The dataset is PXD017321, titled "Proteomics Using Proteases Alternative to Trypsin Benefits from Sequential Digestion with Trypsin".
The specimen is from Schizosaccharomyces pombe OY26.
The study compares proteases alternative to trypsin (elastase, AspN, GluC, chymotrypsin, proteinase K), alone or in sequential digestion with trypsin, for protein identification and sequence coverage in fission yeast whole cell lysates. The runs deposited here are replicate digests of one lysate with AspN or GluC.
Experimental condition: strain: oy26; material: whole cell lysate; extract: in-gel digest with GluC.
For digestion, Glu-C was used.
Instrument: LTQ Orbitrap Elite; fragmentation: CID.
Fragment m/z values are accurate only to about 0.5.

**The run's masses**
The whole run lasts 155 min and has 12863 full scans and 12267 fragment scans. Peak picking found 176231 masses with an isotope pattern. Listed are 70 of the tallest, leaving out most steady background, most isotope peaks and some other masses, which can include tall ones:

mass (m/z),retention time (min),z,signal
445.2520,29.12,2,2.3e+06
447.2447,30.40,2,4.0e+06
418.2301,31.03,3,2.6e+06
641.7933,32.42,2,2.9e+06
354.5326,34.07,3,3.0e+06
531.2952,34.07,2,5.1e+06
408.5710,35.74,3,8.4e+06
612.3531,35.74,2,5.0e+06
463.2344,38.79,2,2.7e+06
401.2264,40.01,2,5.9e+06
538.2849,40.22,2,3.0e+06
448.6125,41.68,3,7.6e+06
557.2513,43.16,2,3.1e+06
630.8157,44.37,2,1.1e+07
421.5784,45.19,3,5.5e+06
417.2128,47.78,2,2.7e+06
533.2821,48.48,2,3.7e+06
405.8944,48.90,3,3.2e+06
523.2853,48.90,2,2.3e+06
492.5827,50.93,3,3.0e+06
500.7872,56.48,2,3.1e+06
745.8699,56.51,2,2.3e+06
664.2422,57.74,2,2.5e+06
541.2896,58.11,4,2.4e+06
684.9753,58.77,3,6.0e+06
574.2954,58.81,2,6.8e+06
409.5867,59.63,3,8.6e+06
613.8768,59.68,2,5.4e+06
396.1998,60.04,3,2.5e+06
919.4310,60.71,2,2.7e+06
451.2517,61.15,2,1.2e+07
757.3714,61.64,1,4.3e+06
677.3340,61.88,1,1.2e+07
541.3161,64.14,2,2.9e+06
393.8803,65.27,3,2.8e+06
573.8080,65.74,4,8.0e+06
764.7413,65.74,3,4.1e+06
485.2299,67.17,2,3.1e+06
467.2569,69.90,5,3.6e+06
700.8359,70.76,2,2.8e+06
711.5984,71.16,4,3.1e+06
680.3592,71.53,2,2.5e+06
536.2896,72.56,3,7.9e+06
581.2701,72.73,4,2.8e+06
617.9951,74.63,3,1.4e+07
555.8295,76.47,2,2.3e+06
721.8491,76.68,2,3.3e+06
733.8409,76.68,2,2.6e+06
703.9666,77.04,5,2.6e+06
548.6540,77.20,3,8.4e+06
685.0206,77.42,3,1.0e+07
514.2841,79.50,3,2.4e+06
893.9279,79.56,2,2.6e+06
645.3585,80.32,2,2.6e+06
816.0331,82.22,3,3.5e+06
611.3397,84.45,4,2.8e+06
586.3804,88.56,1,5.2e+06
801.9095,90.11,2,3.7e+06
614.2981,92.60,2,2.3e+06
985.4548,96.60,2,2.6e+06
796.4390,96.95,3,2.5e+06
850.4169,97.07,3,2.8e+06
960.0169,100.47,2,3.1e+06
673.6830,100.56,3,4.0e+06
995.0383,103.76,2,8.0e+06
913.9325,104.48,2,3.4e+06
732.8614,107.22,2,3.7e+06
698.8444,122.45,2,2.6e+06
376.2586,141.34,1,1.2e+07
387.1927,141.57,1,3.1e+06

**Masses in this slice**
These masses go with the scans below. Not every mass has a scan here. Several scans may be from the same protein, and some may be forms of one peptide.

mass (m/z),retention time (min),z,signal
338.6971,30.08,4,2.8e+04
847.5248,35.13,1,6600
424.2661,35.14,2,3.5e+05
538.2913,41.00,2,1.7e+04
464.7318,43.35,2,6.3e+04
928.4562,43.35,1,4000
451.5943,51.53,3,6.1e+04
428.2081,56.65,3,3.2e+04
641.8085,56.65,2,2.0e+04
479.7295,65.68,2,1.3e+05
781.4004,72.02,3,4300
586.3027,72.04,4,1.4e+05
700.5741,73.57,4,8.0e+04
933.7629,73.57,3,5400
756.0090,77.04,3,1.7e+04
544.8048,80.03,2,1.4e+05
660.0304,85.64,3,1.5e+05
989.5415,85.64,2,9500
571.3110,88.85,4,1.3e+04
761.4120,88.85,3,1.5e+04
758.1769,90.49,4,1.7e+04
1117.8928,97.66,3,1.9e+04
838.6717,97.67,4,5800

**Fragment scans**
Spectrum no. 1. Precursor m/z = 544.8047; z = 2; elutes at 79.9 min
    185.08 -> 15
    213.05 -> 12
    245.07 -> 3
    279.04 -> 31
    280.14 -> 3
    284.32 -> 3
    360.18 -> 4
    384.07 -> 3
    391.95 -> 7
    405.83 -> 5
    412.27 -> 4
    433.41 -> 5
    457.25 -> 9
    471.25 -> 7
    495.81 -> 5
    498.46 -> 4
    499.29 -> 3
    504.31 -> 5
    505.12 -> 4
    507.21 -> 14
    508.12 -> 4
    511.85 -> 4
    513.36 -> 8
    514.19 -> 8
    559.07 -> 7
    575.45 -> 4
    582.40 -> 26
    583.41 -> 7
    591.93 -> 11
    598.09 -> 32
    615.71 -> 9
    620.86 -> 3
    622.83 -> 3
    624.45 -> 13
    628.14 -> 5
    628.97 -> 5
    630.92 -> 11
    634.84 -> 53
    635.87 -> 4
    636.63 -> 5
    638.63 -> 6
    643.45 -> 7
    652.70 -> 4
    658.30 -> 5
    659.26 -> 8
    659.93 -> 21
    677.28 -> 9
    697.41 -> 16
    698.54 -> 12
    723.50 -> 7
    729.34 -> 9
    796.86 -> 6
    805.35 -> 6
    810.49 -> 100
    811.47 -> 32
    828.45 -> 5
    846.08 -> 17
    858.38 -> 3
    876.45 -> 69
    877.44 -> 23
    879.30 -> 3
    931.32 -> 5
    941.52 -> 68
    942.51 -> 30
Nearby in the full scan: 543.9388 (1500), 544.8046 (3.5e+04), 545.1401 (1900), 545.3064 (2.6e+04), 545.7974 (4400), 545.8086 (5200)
Peaks accounted for:
mz,ion
279.04,y2
507.21,y4
677.28,y6
805.35,y7
876.45,y8
213.05,b2
284.32,b3
412.27,b4
582.40,b6
697.41,b7
810.49,b8
941.52,b9
659.26,y6-H2O
858.38,y8-H2O
185.08,a2
508.12,y4 13C
583.41,b6 13C
811.47,b8 13C
877.44,y8 13C
942.51,b9 13C
Best candidate: VIAKGLDIME (confidence 99%)

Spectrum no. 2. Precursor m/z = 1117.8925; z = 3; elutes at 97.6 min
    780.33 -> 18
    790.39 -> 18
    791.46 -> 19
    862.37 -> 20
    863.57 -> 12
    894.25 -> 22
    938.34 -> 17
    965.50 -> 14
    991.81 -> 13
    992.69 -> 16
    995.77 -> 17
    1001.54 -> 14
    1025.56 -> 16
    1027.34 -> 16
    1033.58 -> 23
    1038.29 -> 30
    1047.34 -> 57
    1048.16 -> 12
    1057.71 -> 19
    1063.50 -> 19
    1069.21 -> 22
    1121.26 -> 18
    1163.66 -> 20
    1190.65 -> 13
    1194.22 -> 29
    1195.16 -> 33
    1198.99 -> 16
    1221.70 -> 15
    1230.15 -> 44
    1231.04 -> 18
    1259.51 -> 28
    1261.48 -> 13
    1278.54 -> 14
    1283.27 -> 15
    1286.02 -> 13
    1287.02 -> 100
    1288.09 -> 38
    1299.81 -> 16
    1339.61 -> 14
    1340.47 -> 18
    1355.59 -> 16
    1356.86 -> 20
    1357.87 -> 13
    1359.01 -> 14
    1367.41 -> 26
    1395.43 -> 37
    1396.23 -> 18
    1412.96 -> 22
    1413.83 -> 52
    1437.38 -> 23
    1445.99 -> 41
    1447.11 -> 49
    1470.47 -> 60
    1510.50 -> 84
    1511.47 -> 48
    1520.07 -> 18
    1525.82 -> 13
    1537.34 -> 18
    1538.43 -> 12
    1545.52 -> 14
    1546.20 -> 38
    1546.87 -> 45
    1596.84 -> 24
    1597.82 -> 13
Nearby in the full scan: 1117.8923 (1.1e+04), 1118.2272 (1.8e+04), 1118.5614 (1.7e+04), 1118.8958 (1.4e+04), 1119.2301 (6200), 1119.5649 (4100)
Peaks accounted for:
mz,ion
780.33,y7
894.25,y8
965.50,y9
1259.51,y11
1163.66,y22 2+
1198.99,y23 2+
1525.82,b15
1596.84,b16
1047.34,b21 2+
1194.22,b23 2+
1230.15,b24 2+
1287.02,b25 2+
1395.43,b27 2+
1445.99,b28 2+
1510.50,b29 2+
1546.20,b30 2+
1038.29,b21-H2O 2+
1355.59,b13 or y12-NH3
1597.82,b16 13C
Best candidate: LSNVINNSLAKNSGIAGPTKIFFANC[Carbamidomethyl]GTEANE (confidence 90%)

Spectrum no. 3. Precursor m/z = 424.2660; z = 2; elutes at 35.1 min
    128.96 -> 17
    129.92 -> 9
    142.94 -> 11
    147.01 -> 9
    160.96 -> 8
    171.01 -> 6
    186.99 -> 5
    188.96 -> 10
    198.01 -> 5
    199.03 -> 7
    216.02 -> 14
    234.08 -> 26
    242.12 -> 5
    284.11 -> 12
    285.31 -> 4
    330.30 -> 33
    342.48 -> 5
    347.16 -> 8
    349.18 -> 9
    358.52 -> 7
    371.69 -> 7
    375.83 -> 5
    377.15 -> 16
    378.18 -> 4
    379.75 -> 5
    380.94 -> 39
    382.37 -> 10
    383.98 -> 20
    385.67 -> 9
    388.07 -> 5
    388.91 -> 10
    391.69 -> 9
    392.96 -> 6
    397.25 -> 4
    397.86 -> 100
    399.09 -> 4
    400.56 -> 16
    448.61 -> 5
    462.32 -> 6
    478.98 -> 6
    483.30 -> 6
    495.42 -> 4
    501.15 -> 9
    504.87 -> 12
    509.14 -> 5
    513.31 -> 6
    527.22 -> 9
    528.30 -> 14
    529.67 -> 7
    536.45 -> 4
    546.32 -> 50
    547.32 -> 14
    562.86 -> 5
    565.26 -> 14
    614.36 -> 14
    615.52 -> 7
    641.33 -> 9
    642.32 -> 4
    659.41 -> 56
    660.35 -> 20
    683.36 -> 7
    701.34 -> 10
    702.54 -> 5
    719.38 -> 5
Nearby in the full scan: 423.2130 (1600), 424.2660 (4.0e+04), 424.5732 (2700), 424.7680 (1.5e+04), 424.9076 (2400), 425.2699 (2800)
Peaks accounted for:
mz,ion
147.01,y1
234.08,y2
347.16,y3
546.32,y5
659.41,y6
330.30,y6 2+
380.94,y7 2+
188.96,b2
501.15,b5
614.36,b6
701.34,b7
128.96,y1-H2O
528.30,y5-H2O
171.01,b2-H2O
284.11,b3-H2O
483.30,b5-H2O
683.36,b7-H2O
160.96,a2
547.32,y5 13C
615.52,b6 13C
660.35,y6 13C
702.54,b7 13C
Best candidate: STLKALSK (confidence 99%)

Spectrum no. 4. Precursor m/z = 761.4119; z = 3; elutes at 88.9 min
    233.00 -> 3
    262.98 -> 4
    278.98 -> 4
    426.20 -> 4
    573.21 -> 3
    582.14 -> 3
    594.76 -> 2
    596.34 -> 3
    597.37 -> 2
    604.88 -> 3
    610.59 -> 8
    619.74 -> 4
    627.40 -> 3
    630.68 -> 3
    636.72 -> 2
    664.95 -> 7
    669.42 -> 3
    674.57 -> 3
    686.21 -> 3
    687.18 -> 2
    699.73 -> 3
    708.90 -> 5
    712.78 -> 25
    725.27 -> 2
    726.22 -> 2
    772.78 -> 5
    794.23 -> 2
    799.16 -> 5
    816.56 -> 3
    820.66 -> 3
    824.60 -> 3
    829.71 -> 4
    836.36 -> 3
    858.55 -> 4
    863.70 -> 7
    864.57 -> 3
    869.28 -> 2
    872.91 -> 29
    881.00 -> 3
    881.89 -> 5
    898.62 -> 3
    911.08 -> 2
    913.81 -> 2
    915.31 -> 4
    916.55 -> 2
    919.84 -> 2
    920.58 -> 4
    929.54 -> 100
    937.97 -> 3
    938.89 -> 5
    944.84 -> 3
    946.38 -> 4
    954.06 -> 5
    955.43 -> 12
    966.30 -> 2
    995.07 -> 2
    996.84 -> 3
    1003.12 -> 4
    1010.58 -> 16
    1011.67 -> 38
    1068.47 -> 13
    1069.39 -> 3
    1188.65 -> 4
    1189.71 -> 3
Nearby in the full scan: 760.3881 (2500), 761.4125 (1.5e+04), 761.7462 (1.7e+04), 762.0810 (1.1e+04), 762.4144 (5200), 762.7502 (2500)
Peaks accounted for:
mz,ion
262.98,y2
426.20,y3
955.43,y17 2+
1011.67,y18 2+
1188.65,b10
872.91,b16 2+
929.54,b17 2+
1010.58,b18 2+
824.60,b7-H2O
712.78,y19 3+ or b19 3+
1068.47,y19 2+ or b19 2+
1189.71,b10 13C
Best candidate: FLIALRKAC[Carbamidomethyl]DKVGASLIYDE (confidence 99%)

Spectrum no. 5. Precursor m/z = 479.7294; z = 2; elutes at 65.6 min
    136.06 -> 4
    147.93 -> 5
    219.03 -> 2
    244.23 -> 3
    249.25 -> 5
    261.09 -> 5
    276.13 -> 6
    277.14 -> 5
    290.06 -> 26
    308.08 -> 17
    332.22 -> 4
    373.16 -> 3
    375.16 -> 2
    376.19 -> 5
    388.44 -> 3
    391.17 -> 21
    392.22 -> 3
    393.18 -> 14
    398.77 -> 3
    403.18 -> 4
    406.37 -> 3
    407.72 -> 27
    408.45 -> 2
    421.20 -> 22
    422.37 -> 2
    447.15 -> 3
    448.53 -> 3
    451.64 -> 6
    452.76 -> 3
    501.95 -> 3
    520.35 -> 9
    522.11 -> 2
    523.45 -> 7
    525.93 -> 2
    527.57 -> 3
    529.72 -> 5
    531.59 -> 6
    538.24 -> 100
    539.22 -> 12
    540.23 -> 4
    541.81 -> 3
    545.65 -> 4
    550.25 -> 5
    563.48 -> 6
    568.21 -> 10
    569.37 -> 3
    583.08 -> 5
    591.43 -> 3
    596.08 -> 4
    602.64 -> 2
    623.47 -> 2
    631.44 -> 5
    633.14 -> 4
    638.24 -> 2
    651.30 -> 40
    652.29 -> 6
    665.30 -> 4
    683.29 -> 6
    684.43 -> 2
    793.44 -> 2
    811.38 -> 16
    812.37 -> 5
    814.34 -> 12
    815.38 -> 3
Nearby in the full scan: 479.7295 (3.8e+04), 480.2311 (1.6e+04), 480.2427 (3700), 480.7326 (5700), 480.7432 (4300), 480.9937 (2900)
Peaks accounted for:
mz,ion
276.13,y2
391.17,y3
538.24,y4
651.30,y5
814.34,y6
407.72,y6 2+
308.08,b3
421.20,b4
568.21,b5
683.29,b6
811.38,b7
373.16,y3-H2O
290.06,b3-H2O
403.18,b4-H2O
550.25,b5-H2O
665.30,b6-H2O
793.44,b7-H2O
393.18,a4
136.06,imm. Y
392.22,y3 13C
422.37,b4 13C
539.22,y4 13C
569.37,b5 13C
652.29,y5 13C
684.43,b6 13C
812.37,b7 13C
815.38,y6 13C
Best candidate: GSYLFDKE (confidence 99%)

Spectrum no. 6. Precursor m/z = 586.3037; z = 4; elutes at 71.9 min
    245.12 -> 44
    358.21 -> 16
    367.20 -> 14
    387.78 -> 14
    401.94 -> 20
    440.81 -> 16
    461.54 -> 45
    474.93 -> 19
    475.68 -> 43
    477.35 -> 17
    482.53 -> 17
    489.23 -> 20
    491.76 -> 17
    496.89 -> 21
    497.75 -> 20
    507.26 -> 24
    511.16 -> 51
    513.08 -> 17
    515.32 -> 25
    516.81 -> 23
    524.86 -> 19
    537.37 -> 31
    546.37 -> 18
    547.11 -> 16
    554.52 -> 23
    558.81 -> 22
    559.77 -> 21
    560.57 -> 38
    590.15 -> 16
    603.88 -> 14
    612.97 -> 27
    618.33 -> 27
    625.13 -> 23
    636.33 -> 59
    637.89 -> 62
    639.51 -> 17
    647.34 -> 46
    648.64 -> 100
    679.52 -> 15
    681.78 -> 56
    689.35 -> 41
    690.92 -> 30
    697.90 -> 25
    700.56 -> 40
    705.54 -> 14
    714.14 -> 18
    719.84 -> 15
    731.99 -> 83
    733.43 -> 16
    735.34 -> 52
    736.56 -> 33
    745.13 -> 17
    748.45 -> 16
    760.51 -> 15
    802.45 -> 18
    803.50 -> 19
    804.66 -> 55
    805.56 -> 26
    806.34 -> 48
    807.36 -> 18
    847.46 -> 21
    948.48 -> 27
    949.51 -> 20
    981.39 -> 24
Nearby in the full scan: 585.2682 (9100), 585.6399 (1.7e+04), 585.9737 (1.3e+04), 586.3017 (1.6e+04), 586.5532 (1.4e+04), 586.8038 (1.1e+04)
Peaks accounted for:
mz,ion
245.12,y2
590.15,y5
647.34,y6
760.51,y7
847.46,y8
948.48,y9
474.93,y9 2+
637.89,y13 2+
681.78,y14 2+
731.99,y15 2+
537.37,y16 3+
618.33,b5
733.43,b6
367.20,b6 2+
440.81,b7 2+
612.97,b11 2+
648.64,b12 2+
697.90,b13 2+
748.45,b14 2+
639.51,b12-H2O 2+
981.39,b8 or b19 2+
949.51,y9 13C
Best candidate: GRKYIDFTSGVAVTSLGHAHPE (confidence 99%)

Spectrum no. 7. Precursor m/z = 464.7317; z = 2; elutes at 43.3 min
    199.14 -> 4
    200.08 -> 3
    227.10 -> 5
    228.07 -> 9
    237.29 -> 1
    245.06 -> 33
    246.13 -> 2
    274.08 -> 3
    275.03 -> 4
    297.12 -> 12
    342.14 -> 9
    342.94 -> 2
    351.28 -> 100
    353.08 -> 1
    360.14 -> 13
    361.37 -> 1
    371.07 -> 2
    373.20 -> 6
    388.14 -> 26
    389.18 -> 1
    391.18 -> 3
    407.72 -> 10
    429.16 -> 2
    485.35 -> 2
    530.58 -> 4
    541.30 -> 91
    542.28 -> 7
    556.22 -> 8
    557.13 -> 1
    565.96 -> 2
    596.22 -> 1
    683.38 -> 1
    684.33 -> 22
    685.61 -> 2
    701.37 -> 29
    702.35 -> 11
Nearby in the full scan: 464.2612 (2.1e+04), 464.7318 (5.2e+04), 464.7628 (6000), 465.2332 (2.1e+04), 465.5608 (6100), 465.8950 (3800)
Peaks accounted for:
mz,ion
245.06,y2
373.20,y3
541.30,y5
701.37,y6
351.28,y6 2+
407.72,y7 2+
228.07,b3
388.14,b4
556.22,b6
684.33,b7
391.18,b8 2+
227.10,y2-H2O
342.14,y6-H2O 2+
360.14,a4
389.18,b4 13C
542.28,y5 13C
557.13,b6 13C
702.35,y6 13C
Best candidate: GGIC[Carbamidomethyl]PAKPE (confidence 99%)

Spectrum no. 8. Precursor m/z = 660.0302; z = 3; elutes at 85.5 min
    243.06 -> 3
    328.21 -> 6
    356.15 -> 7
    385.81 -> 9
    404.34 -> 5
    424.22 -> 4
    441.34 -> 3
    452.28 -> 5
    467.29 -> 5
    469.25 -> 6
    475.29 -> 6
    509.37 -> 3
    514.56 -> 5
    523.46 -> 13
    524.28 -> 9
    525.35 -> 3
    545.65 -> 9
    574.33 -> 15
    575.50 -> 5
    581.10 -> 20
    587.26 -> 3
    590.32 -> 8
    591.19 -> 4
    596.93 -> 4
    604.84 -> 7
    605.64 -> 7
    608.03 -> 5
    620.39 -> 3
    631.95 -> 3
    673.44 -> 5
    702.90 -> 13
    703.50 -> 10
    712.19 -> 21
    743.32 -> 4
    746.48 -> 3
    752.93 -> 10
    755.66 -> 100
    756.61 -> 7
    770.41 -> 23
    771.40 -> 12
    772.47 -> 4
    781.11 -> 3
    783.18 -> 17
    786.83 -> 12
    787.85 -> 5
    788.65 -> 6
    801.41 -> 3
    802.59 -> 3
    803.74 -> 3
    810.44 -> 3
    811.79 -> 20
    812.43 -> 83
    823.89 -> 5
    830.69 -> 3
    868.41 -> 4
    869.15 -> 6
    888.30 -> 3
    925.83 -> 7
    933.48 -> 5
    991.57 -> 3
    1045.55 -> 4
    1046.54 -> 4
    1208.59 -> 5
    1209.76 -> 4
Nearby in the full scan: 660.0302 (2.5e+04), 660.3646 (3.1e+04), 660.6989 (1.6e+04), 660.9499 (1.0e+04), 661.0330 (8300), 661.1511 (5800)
Peaks accounted for:
mz,ion
404.34,y4
475.29,y5
574.33,y6
673.44,y7
770.41,y8
385.81,y8 2+
933.48,y9
467.29,y9 2+
545.65,y10 2+
581.10,y11 2+
712.19,y13 2+
755.66,y14 2+
812.43,y15 2+
243.06,b3
356.15,b4
469.25,b5
1045.55,b10
523.46,b10 2+
1208.59,b11
604.84,b11 2+
452.28,b5-NH3
801.41,b8-NH3
702.90,b13 2+ or y13-H2O 2+
575.50,y6 13C
771.40,y8 13C
1046.54,b10 13C
1209.76,b11 13C
Best candidate: GANIISVYARYPVVAAKGE (confidence 99%)

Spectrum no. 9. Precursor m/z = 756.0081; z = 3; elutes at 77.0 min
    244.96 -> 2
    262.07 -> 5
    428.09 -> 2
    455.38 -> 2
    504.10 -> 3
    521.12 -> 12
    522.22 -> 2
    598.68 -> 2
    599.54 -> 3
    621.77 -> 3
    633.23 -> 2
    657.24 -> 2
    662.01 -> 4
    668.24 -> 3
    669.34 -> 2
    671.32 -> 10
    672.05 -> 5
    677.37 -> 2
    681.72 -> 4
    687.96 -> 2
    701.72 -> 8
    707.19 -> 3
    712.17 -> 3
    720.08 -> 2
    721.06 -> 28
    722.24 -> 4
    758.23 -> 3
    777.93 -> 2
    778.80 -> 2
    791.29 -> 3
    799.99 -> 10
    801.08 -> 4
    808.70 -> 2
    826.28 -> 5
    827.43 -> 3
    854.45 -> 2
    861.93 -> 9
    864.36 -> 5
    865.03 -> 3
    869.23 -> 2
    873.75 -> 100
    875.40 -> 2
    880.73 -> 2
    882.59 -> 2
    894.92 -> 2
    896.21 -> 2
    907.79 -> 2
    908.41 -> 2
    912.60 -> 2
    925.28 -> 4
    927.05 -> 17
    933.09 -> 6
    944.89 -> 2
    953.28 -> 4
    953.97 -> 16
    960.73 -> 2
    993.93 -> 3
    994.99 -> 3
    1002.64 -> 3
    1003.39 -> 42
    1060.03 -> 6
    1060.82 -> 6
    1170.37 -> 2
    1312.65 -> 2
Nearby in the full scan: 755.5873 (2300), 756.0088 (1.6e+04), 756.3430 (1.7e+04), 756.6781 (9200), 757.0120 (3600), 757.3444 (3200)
Peaks accounted for:
mz,ion
262.07,y2
521.12,y4
668.24,y5
826.28,y7
925.28,y8
758.23,b8
671.32,b13 2+
721.06,b14 2+
799.99,b16 2+
873.75,b17 2+
953.28,b18 2+
1003.39,b19 2+
1060.03,b20 2+
864.36,b17-H2O 2+
993.93,b19-H2O 2+
522.22,y4 13C
827.43,y7 13C
Best candidate: HGSTFGGNPVAC[Carbamidomethyl]RVGTFC[Carbamidomethyl]VNE (confidence 99%)

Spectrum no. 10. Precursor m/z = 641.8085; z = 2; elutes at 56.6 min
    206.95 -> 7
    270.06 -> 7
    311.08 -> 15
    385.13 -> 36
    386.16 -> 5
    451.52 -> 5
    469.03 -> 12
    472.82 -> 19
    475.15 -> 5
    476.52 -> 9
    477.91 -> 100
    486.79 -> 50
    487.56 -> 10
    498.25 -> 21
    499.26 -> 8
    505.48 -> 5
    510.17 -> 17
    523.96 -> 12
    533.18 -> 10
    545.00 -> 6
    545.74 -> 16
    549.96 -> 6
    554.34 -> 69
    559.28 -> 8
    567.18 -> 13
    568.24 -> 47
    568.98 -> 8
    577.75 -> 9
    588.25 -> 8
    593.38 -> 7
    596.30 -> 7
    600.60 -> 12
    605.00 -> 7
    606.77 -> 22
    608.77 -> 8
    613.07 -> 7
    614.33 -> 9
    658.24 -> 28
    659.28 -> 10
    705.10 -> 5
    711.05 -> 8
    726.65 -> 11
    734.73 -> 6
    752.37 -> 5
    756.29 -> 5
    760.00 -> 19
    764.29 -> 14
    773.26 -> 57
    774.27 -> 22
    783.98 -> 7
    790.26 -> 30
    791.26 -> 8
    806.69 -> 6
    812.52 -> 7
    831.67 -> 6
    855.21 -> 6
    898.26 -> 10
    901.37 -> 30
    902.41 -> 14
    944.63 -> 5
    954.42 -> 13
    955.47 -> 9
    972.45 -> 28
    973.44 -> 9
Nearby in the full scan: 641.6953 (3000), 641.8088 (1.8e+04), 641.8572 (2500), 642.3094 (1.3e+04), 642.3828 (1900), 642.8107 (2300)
Peaks accounted for:
mz,ion
311.08,y2
510.17,y4
898.26,y7
270.06,b2
385.13,b3
498.25,b4
658.24,b5
773.26,b6
901.37,b7
972.45,b8
486.79,b8 2+
568.24,b9 2+
756.29,b6-NH3
954.42,b8-H2O
386.16,b3 13C
499.26,b4 13C
659.28,b5 13C
774.27,b6 13C
902.41,b7 13C
955.47,b8-H2O 13C
973.44,b8 13C
Best candidate: RLDIC[Carbamidomethyl]DKAYE (confidence 99%)

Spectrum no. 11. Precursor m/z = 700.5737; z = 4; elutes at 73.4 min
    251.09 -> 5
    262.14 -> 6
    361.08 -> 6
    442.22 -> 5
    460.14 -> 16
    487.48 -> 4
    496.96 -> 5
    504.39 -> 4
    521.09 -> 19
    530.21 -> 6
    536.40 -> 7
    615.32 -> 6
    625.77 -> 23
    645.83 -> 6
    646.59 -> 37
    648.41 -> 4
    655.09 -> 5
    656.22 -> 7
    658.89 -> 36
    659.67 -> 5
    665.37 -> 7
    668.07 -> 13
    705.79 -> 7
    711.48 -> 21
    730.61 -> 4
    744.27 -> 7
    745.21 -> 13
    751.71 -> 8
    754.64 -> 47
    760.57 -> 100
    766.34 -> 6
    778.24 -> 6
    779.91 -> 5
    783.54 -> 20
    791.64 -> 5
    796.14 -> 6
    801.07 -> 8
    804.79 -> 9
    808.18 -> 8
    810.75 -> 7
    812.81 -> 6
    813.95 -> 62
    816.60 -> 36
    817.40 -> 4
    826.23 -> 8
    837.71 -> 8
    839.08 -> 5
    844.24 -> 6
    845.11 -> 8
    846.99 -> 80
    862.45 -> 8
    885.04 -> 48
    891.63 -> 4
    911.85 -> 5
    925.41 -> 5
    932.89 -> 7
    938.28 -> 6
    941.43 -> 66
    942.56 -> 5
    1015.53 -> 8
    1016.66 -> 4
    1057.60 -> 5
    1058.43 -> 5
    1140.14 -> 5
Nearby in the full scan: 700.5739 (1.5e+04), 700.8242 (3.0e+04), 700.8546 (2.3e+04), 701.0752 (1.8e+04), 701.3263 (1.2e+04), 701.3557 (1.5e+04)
Compared with scan 9, this peptide measures about 533.26 Da heavier. Shared peaks include scan 9's y2, y4, y5, y7 and y8. Shifted by that mass, divided by the ion's charge: that scan's b17 2+ to 1140.14 (b22 2+ here).
Peaks accounted for:
mz,ion
262.14,y2
361.08,y3
521.09,y4
668.07,y5
826.23,y7
925.41,y8
754.64,y13 2+
251.09,b2
646.59,b13 2+
744.27,b15 2+
779.91,b16 2+
625.77,b18 3+
658.89,b19 3+
711.48,b21 3+
1140.14,b22 2+
760.57,b22 3+
813.95,b23 3+
846.99,b24 3+
885.04,b25 3+
Best candidate: IHPGEHGSTFGGNPVAC[Carbamidomethyl]RVGTFC[Carbamidomethyl]VNE (confidence 99%)

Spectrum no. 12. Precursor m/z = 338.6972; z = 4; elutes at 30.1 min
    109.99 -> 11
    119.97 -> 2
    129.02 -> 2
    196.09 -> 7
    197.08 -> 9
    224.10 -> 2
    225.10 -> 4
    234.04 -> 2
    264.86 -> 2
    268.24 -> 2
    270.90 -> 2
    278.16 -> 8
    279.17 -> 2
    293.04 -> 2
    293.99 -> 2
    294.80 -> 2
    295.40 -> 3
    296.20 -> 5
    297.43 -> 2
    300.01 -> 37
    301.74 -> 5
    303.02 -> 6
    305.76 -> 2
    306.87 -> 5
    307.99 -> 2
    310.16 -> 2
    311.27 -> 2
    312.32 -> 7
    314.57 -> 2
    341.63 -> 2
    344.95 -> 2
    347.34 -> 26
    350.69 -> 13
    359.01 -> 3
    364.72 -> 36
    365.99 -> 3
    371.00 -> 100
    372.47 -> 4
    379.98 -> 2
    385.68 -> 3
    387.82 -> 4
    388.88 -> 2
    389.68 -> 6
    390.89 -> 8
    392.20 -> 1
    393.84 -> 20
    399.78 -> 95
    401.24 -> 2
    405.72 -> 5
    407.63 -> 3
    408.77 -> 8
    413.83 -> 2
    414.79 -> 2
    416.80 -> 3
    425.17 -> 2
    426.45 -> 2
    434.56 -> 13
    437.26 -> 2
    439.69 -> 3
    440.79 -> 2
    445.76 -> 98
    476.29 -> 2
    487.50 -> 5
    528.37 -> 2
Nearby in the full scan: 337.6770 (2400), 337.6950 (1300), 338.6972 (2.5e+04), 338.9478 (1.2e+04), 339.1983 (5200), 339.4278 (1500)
Peaks accounted for: none
Best candidate: unassigned

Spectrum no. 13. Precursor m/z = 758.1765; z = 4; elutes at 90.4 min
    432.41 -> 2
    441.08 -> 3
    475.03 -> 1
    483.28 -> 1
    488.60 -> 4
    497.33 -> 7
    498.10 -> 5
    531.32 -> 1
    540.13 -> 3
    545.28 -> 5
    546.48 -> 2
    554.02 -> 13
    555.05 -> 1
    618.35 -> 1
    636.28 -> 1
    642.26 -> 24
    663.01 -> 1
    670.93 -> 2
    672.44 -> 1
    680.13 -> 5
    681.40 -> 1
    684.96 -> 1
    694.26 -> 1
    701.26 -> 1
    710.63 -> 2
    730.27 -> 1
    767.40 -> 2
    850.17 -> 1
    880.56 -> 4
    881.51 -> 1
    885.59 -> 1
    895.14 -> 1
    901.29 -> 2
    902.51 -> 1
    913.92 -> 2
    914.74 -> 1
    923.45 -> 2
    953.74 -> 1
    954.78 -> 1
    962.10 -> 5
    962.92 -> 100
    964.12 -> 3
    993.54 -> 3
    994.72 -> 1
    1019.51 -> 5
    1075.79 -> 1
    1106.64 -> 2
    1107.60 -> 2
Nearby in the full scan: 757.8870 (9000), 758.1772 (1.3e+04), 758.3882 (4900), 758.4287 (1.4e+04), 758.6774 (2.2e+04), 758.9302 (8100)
Peaks accounted for:
mz,ion
962.92,y18 2+
642.26,y18 3+
1019.51,y19 2+
767.40,b7
880.56,b8
993.54,b9
497.33,b9 2+
1106.64,b10
554.02,b10 2+
881.51,b8 13C
994.72,b9 13C
Best candidate: LARQQGLLLLPGGNNNTRVLPSLNVKDE (confidence 90%)

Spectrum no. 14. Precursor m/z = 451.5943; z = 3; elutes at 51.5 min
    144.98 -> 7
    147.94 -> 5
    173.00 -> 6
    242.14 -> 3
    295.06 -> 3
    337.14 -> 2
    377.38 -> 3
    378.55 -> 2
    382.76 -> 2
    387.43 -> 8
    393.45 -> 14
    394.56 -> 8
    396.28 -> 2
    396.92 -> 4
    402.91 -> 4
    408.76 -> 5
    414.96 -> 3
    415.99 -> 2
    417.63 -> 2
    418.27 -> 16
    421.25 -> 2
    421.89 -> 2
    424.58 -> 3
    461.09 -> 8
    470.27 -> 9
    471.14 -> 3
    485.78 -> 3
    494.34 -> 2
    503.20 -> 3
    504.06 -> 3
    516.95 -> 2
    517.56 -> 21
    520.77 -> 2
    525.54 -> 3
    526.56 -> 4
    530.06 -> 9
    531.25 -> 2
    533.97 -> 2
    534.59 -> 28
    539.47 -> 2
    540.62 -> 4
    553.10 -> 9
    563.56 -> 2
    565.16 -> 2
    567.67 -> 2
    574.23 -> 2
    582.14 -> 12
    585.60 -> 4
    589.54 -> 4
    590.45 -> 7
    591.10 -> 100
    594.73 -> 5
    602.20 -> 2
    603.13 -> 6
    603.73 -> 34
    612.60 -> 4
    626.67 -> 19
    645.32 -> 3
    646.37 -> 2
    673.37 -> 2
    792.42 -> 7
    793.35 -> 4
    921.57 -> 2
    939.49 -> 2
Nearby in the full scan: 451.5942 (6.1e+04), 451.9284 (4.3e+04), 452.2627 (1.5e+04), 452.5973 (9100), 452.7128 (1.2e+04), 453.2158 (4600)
Peaks accounted for:
mz,ion
147.94,y1
295.06,y2
792.42,y7
470.27,y8 2+
534.59,y9 2+
591.10,y10 2+
626.67,y11 2+
418.27,y11 3+
173.00,b2
494.34,b9 2+
530.06,b10 2+
603.73,b11 2+
144.98,a2
582.14,y10-H2O 2+ or y10-NH3 2+
793.35,y7 13C
Best candidate: TALKFARKAAFE (confidence 99%)

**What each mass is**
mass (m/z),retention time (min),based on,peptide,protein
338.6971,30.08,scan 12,unknown,-
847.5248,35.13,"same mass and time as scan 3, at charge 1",STLKALSK,arg1
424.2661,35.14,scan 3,STLKALSK,arg1
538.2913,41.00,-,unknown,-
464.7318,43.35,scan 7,GGIC[Carbamidomethyl]PAKPE,arg1
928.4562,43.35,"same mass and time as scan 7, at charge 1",GGIC[Carbamidomethyl]PAKPE,arg1
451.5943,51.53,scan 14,TALKFARKAAFE,arg1
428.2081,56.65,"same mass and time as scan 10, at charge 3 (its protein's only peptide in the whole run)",RLDIC[Carbamidomethyl]DKAYE,npc2 (rests on one peptide)
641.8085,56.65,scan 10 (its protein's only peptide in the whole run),RLDIC[Carbamidomethyl]DKAYE,npc2 (rests on one peptide)
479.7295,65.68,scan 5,GSYLFDKE,arg1
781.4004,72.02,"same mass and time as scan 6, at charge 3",GRKYIDFTSGVAVTSLGHAHPE,arg1
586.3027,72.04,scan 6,GRKYIDFTSGVAVTSLGHAHPE,arg1
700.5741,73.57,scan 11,IHPGEHGSTFGGNPVAC[Carbamidomethyl]RVGTFC[Carbamidomethyl]VNE,arg1
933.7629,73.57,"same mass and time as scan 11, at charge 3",IHPGEHGSTFGGNPVAC[Carbamidomethyl]RVGTFC[Carbamidomethyl]VNE,arg1
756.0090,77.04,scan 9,HGSTFGGNPVAC[Carbamidomethyl]RVGTFC[Carbamidomethyl]VNE,arg1
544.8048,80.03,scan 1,VIAKGLDIME,arg1
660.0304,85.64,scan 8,GANIISVYARYPVVAAKGE,arg1
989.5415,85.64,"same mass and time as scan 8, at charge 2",GANIISVYARYPVVAAKGE,arg1
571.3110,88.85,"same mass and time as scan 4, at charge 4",FLIALRKAC[Carbamidomethyl]DKVGASLIYDE,arg1
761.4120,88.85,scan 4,FLIALRKAC[Carbamidomethyl]DKVGASLIYDE,arg1
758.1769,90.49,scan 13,LARQQGLLLLPGGNNNTRVLPSLNVKDE,arg1
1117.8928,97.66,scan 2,LSNVINNSLAKNSGIAGPTKIFFANC[Carbamidomethyl]GTEANE,arg1
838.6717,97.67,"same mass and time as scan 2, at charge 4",LSNVINNSLAKNSGIAGPTKIFFANC[Carbamidomethyl]GTEANE,arg1

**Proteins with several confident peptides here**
- Scans 1, 2, 3, 4, 5, 6, 7, 8, 9, 11, 13 and 14: 12 peptides of Probable acetylornithine aminotransferase, mitochondrial (arg1, O74548). These scans cover residues 44-92, 119-162, 236-264, 315-340 and 396-441 of its 441 residues.